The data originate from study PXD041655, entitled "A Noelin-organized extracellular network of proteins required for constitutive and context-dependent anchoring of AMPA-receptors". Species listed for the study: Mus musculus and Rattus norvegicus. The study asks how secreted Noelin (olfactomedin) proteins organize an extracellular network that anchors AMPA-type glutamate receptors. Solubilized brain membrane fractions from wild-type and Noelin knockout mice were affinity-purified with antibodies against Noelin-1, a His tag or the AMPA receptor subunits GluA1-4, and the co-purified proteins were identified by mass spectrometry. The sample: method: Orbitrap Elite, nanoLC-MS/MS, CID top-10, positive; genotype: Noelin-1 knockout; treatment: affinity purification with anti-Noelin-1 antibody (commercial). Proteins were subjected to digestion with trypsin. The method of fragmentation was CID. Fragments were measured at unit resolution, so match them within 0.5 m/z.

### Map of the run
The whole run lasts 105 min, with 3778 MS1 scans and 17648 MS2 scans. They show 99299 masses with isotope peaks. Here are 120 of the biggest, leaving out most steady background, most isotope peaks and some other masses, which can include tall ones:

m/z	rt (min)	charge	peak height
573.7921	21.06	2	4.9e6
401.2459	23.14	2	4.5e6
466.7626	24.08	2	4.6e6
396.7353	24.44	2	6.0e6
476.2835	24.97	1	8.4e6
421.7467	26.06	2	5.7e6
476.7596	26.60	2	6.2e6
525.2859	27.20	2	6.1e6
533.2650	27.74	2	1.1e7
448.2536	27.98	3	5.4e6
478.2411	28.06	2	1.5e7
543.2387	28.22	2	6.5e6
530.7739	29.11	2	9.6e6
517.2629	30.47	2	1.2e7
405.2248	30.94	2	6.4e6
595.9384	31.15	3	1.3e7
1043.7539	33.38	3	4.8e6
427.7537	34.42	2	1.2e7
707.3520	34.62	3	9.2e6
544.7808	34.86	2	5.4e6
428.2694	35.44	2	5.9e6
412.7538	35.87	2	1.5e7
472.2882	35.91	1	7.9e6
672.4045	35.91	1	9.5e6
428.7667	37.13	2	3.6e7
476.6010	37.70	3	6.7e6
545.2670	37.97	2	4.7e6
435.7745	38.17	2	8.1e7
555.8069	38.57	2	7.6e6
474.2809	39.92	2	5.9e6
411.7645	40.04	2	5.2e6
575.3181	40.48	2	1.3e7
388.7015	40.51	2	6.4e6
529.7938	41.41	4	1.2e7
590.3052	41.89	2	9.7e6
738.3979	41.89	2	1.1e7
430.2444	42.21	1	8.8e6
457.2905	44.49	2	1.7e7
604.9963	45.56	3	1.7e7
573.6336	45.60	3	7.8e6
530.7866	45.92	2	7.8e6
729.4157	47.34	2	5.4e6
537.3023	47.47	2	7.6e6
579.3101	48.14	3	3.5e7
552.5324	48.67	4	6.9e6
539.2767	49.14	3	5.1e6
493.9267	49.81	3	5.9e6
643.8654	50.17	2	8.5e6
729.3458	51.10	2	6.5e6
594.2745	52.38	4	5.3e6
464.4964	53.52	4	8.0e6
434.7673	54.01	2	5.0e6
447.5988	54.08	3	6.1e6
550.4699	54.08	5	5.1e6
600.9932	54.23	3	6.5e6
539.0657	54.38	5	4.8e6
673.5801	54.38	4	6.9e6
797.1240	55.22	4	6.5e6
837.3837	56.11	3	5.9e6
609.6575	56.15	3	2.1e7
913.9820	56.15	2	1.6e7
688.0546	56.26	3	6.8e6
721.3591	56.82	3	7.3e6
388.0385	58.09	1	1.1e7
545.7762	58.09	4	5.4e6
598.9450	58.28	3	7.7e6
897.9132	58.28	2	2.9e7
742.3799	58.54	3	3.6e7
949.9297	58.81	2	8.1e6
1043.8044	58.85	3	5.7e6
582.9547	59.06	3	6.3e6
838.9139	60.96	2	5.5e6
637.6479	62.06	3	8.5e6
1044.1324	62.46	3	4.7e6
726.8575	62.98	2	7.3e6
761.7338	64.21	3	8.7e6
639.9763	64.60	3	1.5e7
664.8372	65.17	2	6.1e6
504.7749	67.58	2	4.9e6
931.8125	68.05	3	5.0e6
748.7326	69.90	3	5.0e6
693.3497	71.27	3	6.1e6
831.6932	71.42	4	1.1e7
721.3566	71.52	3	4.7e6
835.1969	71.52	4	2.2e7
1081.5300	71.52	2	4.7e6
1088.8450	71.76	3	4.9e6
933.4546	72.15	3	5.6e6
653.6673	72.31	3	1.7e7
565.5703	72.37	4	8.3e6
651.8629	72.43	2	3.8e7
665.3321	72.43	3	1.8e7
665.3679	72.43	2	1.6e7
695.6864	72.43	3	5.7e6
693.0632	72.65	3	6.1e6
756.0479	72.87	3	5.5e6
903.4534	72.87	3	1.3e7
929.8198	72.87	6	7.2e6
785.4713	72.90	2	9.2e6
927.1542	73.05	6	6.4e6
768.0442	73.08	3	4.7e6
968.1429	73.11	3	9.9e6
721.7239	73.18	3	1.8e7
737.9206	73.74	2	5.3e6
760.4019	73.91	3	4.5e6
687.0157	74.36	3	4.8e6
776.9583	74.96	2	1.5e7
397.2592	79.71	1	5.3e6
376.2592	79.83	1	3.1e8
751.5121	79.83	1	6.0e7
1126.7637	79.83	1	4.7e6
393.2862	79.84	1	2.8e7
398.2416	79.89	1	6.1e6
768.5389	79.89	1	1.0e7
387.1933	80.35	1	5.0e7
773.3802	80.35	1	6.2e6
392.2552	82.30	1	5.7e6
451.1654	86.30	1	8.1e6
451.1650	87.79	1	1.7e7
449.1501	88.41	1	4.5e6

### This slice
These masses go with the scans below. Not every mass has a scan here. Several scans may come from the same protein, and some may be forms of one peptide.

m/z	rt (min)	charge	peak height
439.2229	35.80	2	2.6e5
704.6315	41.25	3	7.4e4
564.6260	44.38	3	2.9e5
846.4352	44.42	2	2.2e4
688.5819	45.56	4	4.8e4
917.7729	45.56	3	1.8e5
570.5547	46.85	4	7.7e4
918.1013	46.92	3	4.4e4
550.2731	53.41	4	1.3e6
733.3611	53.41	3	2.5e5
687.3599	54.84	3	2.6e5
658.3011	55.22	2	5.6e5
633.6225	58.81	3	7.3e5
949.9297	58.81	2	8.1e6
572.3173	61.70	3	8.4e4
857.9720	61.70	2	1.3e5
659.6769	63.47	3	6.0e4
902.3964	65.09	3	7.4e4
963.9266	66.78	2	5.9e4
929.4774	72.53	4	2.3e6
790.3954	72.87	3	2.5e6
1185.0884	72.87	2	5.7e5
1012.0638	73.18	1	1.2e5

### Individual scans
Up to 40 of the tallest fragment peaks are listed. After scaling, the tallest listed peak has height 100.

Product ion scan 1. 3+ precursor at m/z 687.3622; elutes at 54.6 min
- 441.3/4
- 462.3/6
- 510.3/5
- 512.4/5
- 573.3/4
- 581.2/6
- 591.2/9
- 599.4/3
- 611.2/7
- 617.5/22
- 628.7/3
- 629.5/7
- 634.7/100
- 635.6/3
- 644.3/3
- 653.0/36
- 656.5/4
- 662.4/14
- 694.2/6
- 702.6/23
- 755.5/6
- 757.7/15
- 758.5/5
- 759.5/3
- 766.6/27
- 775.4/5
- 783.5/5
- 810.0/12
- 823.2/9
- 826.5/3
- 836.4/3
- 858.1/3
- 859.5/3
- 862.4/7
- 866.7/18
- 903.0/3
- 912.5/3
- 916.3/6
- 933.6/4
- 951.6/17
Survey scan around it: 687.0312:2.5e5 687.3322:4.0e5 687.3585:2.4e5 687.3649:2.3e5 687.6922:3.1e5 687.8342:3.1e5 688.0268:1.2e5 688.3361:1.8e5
Fragment annotation: y5 629.5; y10 2+ 617.5; y11 2+ +A 653.0; y12 2+ +V 702.6; y13 2+ +Q 766.6; y14 2+ +L 823.2; y15 2+ +S 866.7; b6 656.5; b7 +V 755.5; b8 +A 826.5; y13-H2O 2+ 757.7
What it could be:
1. DIVSLQVAPLHPC[Carbamidomethyl]QQPTR selected as M+1 | 80%
2. something unlisted | 20%

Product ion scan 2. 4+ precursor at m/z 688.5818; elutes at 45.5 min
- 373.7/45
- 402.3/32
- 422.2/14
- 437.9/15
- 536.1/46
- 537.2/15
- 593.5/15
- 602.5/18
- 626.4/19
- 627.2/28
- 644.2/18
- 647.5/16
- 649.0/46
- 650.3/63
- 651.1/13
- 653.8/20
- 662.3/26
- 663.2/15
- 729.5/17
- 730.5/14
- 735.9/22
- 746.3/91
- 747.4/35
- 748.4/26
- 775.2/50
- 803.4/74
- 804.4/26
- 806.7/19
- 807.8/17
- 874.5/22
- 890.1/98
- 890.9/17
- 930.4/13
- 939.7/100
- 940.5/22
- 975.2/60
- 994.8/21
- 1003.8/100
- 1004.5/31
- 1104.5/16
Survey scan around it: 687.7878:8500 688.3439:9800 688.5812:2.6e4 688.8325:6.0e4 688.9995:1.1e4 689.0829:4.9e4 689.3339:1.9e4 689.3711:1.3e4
Fragment annotation: y3 +SC[Carbamidomethyl]R 422.2; y4 +N 536.1; y6 +PL 746.3; y6 2+ 373.7; y7 +G 803.4; y7 2+ 402.3; y8 +A 874.5; y8 2+ 437.9; y15 2+ 775.2; b11 1104.5; b13 2+ +VP 651.1; b18 2+ 890.1; b19 2+ +V 939.7; b20 2+ +A 975.2; b21 2+ +G 1003.8; b19-H2O 2+ 930.4; y4 iso1 537.2; y6 iso1 747.4; y7 iso1 804.4
What it could be:
1. TTESEAEGPSDVPRPGPAVAGPLNSC[Carbamidomethyl]R | 90%

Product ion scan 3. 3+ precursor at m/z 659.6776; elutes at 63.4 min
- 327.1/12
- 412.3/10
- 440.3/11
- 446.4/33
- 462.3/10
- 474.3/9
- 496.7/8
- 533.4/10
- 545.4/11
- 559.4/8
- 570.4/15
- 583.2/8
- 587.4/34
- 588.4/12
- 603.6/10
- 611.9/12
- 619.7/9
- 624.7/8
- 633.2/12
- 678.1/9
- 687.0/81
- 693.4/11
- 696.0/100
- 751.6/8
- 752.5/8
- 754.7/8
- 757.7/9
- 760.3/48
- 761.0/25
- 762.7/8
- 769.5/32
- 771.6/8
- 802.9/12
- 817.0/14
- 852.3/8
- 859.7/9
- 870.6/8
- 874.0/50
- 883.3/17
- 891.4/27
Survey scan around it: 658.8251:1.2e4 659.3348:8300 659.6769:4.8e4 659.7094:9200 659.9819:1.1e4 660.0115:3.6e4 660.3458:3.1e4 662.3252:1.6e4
Fragment annotation: nothing assigned
What it could be: no peptide assigned

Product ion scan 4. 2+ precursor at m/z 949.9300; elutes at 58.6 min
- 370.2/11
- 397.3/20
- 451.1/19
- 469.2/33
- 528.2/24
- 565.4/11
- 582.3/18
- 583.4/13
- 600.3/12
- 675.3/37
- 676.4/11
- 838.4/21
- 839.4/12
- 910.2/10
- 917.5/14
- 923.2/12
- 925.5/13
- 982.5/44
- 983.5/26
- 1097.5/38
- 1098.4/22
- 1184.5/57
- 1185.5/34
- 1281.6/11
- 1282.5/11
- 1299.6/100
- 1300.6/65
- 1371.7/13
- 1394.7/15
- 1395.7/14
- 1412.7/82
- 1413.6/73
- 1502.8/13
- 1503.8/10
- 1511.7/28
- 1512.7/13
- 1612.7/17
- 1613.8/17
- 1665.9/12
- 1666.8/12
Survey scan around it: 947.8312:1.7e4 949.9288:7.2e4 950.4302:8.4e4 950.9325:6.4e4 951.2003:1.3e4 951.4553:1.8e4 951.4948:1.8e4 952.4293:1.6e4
Fragment annotation: y3 +YSK 397.3; y4 +M 528.2; y5 +F 675.3; y6 +Y 838.4; y7 +S 925.5; y8 +G 982.5; y9 +D 1097.5; y10 +S 1184.5; y11 +D 1299.6; y12 +L 1412.7; y13 +V 1511.7; y14 +T 1612.7; b6 600.3; b9 +DSD 917.5; b13 1371.7; b14 +M 1502.8; b4-H2O 370.2; b5-H2O 469.2; b6-H2O 582.3; b15 or y15-H2O 1665.9; y5 iso1 676.4; y6 iso1 839.4; y8 iso1 983.5; y9 iso1 1098.4; y10 iso1 1185.5; y11 iso1 1300.6; y12 iso1 1413.6; b14 iso1 1503.8; y13 iso1 1512.7; y14 iso1 1613.8
What it could be:
1. NTATVLDSDGSYFMYSK | 99%

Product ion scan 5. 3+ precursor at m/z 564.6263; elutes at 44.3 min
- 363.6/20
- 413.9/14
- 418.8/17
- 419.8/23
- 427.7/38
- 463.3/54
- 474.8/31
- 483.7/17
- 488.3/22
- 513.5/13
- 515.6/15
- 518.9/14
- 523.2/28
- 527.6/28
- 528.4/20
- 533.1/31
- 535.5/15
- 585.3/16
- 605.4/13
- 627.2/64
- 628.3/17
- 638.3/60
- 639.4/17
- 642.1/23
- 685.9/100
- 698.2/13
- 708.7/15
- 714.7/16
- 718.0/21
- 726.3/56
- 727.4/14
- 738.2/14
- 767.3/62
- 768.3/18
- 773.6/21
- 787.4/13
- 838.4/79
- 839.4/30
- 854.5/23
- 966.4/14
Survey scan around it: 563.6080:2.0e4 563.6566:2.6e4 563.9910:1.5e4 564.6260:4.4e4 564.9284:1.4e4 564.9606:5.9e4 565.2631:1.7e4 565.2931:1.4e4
Fragment annotation: y5 638.3; y6 +E 767.3; y7 +S 854.5; y7 2+ 427.7; y9 2+ +PI 533.1; b7 838.4; b7 2+ 419.8; b8 2+ +S 463.3; b9 2+ +E 527.6; b13 2+ 773.6; b9-H2O 2+ 518.9; y5 iso1 639.4; y6 iso1 768.3; b7 iso1 839.4
What it could be:
1. SIQWIPISEFQSEK | 90%

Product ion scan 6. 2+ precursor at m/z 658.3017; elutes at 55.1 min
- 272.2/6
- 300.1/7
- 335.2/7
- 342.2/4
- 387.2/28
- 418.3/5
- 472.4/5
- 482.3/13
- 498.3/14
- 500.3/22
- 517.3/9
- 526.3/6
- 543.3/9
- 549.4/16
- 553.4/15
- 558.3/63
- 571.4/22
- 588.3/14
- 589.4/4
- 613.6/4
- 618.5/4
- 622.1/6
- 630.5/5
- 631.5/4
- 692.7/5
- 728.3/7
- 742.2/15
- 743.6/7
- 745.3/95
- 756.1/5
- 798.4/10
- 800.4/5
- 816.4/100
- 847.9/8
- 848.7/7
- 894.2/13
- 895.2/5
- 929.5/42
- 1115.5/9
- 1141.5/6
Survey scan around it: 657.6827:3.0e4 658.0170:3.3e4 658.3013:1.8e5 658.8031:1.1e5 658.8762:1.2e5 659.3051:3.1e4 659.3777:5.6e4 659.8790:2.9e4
Fragment annotation: y2 +C[Carbamidomethyl]R 335.2; y3 +Y 498.3; y5 +SC[Carbamidomethyl] 745.3; y6 +A 816.4; y7 +L 929.5; y8 +W 1115.5; y8 2+ 558.3; b3 +SLW 387.2; b4 +L 500.3; b5 +A 571.4; b9 1141.5; y5-NH3 728.3; y6-H2O 798.4; y8-H2O 2+ 549.4; b4-H2O 482.3; b5-H2O 553.4; b7-H2O 800.4; a4 472.4; a5 543.3
What it could be:
1. SLWLASC[Carbamidomethyl]YC[Carbamidomethyl]R | 99%

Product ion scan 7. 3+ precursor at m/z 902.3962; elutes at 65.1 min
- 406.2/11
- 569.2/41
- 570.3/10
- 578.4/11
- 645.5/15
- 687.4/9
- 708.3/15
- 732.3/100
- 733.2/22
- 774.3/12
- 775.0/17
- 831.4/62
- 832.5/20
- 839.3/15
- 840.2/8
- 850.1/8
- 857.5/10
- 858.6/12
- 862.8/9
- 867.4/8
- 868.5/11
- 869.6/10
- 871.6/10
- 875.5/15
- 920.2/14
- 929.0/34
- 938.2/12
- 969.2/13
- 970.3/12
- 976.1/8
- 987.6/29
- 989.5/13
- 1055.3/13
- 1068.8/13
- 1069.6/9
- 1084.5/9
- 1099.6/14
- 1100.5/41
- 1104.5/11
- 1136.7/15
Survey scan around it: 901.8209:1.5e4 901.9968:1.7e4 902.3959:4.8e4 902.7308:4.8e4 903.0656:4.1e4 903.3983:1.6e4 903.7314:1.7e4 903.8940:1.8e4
Fragment annotation: y3 +C[Carbamidomethyl]AR 406.2; y4 +Y 569.2; y5 +Y 732.3; y6 +V 831.4; y9 +DSA 1104.5; y15 2+ 868.5; y18 2+ +MEL 1055.3; y19 2+ +Y 1136.7; b8 857.5; b10 +LN 1084.5; b18 2+ 938.2; b19 2+ +V 987.6; b20 2+ +Y 1068.8; b8-H2O 839.3; b18-H2O 2+ 929.0; y8 or y17 2+ 989.5; y4 iso1 570.3; y5 iso1 733.2; y6 iso1 832.5; b8-H2O iso1 840.2
What it could be:
1. SSSTAYMELNSLTSEDSAVYYC[Carbamidomethyl]AR | 90%

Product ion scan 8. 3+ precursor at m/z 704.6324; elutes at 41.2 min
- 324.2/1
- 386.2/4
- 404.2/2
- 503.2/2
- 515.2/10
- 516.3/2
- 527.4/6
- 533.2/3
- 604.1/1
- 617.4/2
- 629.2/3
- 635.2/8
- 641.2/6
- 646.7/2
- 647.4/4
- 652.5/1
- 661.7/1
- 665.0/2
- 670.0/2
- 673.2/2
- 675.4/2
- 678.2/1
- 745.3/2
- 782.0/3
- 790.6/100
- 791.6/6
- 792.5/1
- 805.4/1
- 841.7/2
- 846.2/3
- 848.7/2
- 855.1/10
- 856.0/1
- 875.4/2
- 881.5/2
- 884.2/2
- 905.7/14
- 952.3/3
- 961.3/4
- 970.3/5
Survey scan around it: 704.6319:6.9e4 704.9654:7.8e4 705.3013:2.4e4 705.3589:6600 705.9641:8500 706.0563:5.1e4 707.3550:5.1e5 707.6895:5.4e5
Fragment annotation: y4 503.2; y13 2+ 790.6; y13 3+ 527.4; y14 2+ +E 855.1; y15 2+ +T 905.7; b4 533.2; b3-H2O 386.2; b4-H2O 515.2; b4-H2O iso1 516.3
What it could be:
1. [Acetyl]-METEPDQEHLDQNPC[Carbamidomethyl]AR | 90%

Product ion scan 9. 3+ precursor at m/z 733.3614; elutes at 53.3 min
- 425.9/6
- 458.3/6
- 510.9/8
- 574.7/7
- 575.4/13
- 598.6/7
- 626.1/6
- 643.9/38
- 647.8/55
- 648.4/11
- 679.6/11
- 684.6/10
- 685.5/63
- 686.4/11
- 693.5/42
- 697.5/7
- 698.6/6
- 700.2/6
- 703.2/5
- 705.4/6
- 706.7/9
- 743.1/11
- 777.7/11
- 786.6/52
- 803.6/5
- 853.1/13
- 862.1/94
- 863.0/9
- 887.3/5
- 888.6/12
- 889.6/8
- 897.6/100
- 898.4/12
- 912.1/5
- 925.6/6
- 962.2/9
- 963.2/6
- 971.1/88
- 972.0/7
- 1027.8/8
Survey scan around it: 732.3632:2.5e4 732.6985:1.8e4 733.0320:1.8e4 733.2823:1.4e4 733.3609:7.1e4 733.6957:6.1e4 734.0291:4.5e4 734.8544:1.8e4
Fragment annotation: y7 2+ 425.9; y9 2+ +GL 510.9; y10 2+ +E 575.4; y11 2+ +H 643.9; y12 2+ +V 693.5; y13 2+ +V 743.1; y14 2+ +S 786.6; y15 2+ +C[Trioxidation] 862.1; y16 2+ +A 897.6; y17 2+ +F 971.1; y17 3+ 647.8; y18 2+ +L 1027.8; y18 3+ 685.5; b17 2+ 925.6; y15-H2O 2+ 853.1; y16-H2O 2+ 888.6; y17-H2O 2+ 962.2; b5-H2O 458.3
What it could be:
1. GSLFAC[Trioxidation]SVVHEGLHNHLTTK | 90%

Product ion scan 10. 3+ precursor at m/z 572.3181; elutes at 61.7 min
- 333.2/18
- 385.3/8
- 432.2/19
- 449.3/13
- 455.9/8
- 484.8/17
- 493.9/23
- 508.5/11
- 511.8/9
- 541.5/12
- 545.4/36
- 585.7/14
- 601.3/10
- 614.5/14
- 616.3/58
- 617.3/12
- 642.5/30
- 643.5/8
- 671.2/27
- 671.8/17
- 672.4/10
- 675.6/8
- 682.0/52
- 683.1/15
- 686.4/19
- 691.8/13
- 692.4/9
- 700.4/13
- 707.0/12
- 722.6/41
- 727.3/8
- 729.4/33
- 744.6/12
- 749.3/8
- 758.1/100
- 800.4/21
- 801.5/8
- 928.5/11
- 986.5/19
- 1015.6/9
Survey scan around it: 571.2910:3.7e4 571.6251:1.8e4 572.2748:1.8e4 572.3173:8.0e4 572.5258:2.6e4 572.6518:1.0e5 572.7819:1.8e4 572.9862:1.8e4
Fragment annotation: y3 +GEK 333.2; y4 +V 432.2; y5 +L 545.4; y6 +A 616.3; y7 +L 729.4; y8 +A 800.4; y9 +Q 928.5; y10 +S 1015.6; y10 2+ 508.5; y14 2+ 671.8; y15 2+ +T 722.6; y16 2+ +A 758.1; b7 601.3; b8 +V 700.4; b11 +SQA 986.5; b11 2+ 493.9; b13 2+ +LA 585.7; b14 2+ +L 642.5; b15 2+ +V 691.8; y9-H2O 2+ 455.9; b9-H2O 2+ 385.3; b10-H2O 2+ 449.3; b11-H2O 2+ 484.8; y6 iso1 617.3; y8 iso1 801.5
What it could be:
1. SLATGGNVSQALALVGEK | 99%

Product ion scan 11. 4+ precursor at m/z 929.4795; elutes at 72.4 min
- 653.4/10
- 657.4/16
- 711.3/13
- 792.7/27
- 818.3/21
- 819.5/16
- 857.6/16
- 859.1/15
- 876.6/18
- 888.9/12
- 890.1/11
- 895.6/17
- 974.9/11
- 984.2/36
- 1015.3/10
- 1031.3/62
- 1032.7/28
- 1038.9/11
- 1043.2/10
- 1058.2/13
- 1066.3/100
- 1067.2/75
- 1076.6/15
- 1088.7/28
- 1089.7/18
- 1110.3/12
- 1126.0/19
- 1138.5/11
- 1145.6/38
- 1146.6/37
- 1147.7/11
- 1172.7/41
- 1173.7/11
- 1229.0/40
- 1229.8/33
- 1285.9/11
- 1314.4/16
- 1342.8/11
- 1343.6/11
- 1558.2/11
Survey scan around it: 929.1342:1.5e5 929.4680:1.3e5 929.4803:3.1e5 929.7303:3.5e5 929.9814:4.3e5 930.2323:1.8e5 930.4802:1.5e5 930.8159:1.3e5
Fragment annotation: y10 1088.7; y11 +G 1145.6; y15 2+ 792.7; b14 2+ 818.3; b19 2+ 1066.3; b21 2+ +PD 1172.7; b22 2+ +L 1229.0; b23 2+ +L 1285.9; b24 2+ +G 1314.4; b25 2+ +G 1342.8; b29 2+ 1558.2; b18 2+ or y9 1031.3; y10 iso1 1089.7
What it could be:
1. VPITQN[Deamidated]PC[Carbamidomethyl]PPLKEC[Carbamidomethyl]PPC[Carbamidomethyl]AAPDLLGGPSVFIFPPK | 30%
2. VPITQNPC[Carbamidomethyl]PPLKEC[Carbamidomethyl]PPC[Carbamidomethyl]AAPDLLGGPSVFIFPPK selected as M+1 | 25%
3. VPITQ[Deamidated]NPC[Carbamidomethyl]PPLKEC[Carbamidomethyl]PPC[Carbamidomethyl]AAPDLLGGPSVFIFPPK | 10%
4. something unlisted | 35%

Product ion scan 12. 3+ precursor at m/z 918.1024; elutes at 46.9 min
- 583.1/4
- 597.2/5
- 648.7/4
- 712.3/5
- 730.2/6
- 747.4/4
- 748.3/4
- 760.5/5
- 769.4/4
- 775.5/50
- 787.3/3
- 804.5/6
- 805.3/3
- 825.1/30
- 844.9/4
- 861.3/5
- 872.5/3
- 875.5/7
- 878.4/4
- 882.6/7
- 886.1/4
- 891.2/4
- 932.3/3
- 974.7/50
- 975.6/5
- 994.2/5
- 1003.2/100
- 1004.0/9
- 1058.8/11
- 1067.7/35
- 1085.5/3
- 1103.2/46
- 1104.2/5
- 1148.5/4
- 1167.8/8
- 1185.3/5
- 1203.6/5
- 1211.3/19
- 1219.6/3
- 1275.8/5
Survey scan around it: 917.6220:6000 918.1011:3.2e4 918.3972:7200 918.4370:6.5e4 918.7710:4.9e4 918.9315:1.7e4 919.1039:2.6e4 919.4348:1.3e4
Fragment annotation: y6 747.4; y7 +G 804.5; y8 +A 875.5; y15 2+ 775.5; y16 2+ +V 825.1; y17 2+ +D 882.6; y20 2+ +GPS 1003.2; y21 2+ +E 1067.7; y22 2+ +A 1103.2; y23 2+ +E 1167.8; y24 2+ +S 1211.3; y25 2+ +E 1275.8; b12 1203.6; y21-H2O 2+ 1058.8; y19 2+ or y9 974.7
What it could be:
1. TTESEAEGPSDVPRPGPAVAGPLN[Deamidated]SC[Carbamidomethyl]R | 90%

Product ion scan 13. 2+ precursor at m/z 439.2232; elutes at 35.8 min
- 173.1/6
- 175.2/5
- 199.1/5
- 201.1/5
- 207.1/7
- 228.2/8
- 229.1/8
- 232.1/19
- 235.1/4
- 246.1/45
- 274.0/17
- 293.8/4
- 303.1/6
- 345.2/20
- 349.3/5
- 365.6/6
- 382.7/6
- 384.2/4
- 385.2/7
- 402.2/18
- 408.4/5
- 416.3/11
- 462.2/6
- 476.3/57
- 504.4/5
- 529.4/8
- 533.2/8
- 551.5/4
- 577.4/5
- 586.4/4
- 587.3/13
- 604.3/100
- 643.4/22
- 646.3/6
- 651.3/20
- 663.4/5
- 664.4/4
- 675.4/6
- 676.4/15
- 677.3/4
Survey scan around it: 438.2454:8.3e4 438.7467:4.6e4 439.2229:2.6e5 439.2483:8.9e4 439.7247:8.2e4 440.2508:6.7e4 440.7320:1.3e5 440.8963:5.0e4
Fragment annotation: y1 +R 175.2; y2 +G 232.1; y3 +I 345.2; y4 +M 476.3; y5 +Q 604.3; b2 +C[Carbamidomethyl]L 274.0; b3 +Q 402.2; b4 +M 533.2; b5 +I 646.3; y5-NH3 587.3; b3-H2O 384.2; b3-NH3 385.2; a2 246.1
What it could be:
1. C[Carbamidomethyl]LQMIGR | 98%

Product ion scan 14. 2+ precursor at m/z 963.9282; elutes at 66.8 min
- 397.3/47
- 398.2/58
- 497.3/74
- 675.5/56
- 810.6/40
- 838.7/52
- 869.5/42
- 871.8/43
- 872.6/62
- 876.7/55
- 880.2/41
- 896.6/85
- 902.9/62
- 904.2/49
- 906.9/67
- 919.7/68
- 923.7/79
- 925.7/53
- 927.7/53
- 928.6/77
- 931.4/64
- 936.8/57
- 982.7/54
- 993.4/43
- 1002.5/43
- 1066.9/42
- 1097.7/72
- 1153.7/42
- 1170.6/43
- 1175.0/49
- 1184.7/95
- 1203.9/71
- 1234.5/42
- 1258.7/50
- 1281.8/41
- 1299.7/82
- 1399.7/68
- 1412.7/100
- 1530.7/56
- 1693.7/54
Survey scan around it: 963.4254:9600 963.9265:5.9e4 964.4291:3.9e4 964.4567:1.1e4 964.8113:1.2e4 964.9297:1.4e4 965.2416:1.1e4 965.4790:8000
Relative to scan 4, the neutral mass is about 28.00 Da heavier. Recurring here: that scan's y5, y6, y7, y8, y9, y10, y11 and y12. Moved by the same mass: that scan's b13 to 1399.7, b14 to 1530.7.
Fragment annotation: y3 +YSK 397.3; y5 +FM 675.5; y6 +Y 838.7; y7 +S 925.7; y8 +G 982.7; y9 +D 1097.7; y10 +S 1184.7; y11 +D 1299.7; y12 +L 1412.7; b10 1002.5; b13 +SYF 1399.7; b14 +M 1530.7; b15 +Y 1693.7
What it could be:
1. [Formyl]-NTATVLDSDGSYFMYSK | 85%
2. something unlisted | 15%

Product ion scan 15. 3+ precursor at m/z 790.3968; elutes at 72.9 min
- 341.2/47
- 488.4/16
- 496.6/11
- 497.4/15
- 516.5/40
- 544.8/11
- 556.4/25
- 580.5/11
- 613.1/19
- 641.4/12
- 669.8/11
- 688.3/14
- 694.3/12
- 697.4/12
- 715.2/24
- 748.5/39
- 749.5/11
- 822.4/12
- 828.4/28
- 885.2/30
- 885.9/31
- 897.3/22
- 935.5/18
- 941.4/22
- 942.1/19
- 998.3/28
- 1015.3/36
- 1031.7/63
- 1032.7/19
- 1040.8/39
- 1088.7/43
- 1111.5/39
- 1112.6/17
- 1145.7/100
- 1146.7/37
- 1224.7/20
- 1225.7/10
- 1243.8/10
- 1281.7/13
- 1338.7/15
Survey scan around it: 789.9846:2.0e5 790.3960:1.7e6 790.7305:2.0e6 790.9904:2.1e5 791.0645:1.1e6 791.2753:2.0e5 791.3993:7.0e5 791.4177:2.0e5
Fragment annotation: y3 +PPK 341.2; y4 +F 488.4; y6 +FI 748.5; y9 +PSV 1031.7; y9 2+ 516.5; y10 +G 1088.7; y10 2+ 544.8; y11 +G 1145.7; y16 2+ 828.4; y20 2+ 1040.8; b6 715.2; b9 +APD 998.3; b10 +L 1111.5; b10 2+ 556.4; b11 +L 1224.7; b11 2+ 613.1; b12 +G 1281.7; b12 2+ 641.4; b13 +G 1338.7; b13 2+ 669.8; b17 2+ 885.2; b18 2+ +I 941.4; b19 2+ +F 1015.3; y6 iso1 749.5; y9 iso1 1032.7; b10 iso1 1112.6; y11 iso1 1146.7; b11 iso1 1225.7
What it could be:
1. EC[Carbamidomethyl]PPC[Carbamidomethyl]AAPDLLGGPSVFIFPPK | 90%

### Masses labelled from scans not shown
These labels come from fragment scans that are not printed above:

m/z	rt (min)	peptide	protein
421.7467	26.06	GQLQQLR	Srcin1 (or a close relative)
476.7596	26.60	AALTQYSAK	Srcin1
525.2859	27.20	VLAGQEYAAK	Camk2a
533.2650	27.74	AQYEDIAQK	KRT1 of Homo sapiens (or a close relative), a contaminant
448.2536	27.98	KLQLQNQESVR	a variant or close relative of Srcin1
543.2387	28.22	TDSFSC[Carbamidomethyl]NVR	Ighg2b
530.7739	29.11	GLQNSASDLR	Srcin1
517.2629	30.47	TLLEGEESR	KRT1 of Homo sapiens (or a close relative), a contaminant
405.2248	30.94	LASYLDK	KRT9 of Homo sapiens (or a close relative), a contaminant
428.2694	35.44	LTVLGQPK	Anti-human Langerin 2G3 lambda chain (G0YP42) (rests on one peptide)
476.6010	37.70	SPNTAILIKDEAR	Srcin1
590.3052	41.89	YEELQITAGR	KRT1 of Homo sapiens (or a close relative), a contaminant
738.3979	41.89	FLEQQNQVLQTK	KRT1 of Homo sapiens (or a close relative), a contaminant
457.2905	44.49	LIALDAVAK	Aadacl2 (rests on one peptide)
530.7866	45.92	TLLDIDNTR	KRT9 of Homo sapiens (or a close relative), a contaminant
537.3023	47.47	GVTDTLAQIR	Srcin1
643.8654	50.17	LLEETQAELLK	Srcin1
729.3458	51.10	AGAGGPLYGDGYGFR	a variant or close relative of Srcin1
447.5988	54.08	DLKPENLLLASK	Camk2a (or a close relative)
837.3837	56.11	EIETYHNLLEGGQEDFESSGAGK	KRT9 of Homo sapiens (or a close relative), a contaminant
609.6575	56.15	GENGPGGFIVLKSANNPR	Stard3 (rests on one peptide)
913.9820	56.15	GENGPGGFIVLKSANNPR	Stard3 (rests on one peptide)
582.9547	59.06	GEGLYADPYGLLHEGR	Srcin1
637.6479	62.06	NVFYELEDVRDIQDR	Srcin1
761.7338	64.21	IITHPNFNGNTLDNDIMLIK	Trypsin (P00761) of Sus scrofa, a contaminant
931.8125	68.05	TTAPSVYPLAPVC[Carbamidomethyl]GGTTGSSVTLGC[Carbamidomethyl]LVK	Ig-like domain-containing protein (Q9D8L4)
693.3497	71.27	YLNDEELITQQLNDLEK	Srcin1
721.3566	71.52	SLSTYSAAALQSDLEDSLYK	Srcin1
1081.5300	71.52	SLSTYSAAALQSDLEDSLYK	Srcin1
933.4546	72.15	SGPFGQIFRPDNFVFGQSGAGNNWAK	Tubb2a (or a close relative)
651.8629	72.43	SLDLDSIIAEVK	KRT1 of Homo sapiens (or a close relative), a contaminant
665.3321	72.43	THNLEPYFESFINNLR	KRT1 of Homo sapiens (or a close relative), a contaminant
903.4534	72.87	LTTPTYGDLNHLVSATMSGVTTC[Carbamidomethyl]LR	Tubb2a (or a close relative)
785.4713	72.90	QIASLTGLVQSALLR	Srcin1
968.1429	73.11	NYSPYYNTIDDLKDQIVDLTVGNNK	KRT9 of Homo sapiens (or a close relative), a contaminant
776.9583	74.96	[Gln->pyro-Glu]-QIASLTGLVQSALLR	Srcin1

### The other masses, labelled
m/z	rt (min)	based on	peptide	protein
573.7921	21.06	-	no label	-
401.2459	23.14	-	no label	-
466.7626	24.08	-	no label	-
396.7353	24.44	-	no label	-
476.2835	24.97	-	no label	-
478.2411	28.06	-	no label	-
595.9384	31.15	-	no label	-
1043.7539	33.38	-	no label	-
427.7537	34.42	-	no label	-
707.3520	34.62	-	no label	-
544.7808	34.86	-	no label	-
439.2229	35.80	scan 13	C[Carbamidomethyl]LQMIGR	Fbxo41
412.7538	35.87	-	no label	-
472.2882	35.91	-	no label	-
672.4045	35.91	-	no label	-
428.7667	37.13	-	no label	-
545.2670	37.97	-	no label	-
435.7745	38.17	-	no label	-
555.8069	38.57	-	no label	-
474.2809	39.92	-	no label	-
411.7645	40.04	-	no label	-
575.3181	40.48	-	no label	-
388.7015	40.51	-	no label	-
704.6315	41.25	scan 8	[Acetyl]-METEPDQEHLDQNPC[Carbamidomethyl]AR	Vps8
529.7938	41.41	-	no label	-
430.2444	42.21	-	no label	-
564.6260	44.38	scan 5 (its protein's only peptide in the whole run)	SIQWIPISEFQSEK	Spata31h1 (rests on one peptide)
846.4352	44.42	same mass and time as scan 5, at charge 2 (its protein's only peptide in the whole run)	SIQWIPISEFQSEK	Spata31h1 (rests on one peptide)
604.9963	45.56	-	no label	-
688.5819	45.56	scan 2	TTESEAEGPSDVPRPGPAVAGPLNSC[Carbamidomethyl]R	Fbxo41
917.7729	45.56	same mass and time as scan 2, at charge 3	TTESEAEGPSDVPRPGPAVAGPLNSC[Carbamidomethyl]R	Fbxo41
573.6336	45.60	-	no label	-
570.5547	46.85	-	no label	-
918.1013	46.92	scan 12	TTESEAEGPSDVPRPGPAVAGPLN[Deamidated]SC[Carbamidomethyl]R	Fbxo41
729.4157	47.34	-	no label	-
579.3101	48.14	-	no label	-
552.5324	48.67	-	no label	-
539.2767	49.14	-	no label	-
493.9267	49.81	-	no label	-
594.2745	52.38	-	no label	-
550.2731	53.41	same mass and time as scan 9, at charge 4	GSLFAC[Trioxidation]SVVHEGLHNHLTTK	Ig-like domain-containing protein (Q9D8L4)
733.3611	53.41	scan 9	GSLFAC[Trioxidation]SVVHEGLHNHLTTK	Ig-like domain-containing protein (Q9D8L4)
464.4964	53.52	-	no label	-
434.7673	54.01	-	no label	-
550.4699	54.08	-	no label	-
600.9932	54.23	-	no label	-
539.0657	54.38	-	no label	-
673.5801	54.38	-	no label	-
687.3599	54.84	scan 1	DIVSLQVAPLHPC[Carbamidomethyl]QQPTR selected as M+1 (uncertain)	Fbxo41, if the peptide is right
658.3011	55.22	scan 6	SLWLASC[Carbamidomethyl]YC[Carbamidomethyl]R	Fbxo41
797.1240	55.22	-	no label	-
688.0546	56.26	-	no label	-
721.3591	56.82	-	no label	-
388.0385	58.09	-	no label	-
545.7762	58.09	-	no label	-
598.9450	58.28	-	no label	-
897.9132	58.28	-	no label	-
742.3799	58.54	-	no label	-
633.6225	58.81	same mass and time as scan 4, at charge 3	NTATVLDSDGSYFMYSK	Ig-like domain-containing protein (Q9D8L4)
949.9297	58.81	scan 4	NTATVLDSDGSYFMYSK	Ig-like domain-containing protein (Q9D8L4)
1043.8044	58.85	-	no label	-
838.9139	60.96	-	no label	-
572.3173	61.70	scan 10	SLATGGNVSQALALVGEK	Vps8
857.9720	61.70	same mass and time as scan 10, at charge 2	SLATGGNVSQALALVGEK	Vps8
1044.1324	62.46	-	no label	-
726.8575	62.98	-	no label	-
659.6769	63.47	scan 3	no label	-
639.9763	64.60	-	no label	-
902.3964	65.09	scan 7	SSSTAYMELNSLTSEDSAVYYC[Carbamidomethyl]AR	Ighv1-19
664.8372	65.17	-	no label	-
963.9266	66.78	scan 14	[Formyl]-NTATVLDSDGSYFMYSK	Ig-like domain-containing protein (Q9D8L4)
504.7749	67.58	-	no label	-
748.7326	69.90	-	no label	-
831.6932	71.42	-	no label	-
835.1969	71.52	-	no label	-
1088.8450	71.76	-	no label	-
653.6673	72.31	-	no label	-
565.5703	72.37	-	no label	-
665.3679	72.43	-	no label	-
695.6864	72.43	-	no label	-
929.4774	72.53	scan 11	VPITQN[Deamidated]PC[Carbamidomethyl]PPLKEC[Carbamidomethyl]PPC[Carbamidomethyl]AAPDLLGGPSVFIFPPK (only a guess)	Ig-like domain-containing protein (Q9D8L4), if the peptide is right
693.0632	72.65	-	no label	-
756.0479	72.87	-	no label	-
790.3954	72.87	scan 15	EC[Carbamidomethyl]PPC[Carbamidomethyl]AAPDLLGGPSVFIFPPK	Ig-like domain-containing protein (Q9D8L4)
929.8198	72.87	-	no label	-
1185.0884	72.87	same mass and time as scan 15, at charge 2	EC[Carbamidomethyl]PPC[Carbamidomethyl]AAPDLLGGPSVFIFPPK	Ig-like domain-containing protein (Q9D8L4)
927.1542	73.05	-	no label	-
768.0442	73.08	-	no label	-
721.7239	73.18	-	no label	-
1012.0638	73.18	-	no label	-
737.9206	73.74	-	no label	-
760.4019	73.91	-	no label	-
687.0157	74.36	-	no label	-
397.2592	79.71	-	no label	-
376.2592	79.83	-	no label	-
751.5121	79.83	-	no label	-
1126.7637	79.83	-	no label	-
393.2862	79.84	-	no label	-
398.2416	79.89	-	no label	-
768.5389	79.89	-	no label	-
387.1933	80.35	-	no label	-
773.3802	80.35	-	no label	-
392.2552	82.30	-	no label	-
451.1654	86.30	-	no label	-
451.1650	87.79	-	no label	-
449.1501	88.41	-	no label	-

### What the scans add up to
- Scans 2, 6, 12 and 13: 3 peptides of F-box only protein 41 (Fbxo41, Q6NS60). These scans cover residues 491-517, 673-682 and 732-738 of its 873 residues. Scan 1 may belong here too.
- Scans 4, 9, 14 and 15: 3 peptides of Ig-like domain-containing protein (Q9D8L4). These scans cover residues 251-272, 419-435 and 446-465 of its 473 residues. Scan 11 may belong here too.
- Scans 8 and 10: 2 peptides of Vacuolar protein sorting-associated protein 8 homolog (Vps8, Q0P5W1). These scans cover residues 1-17 and 452-469 of its 1427 residues.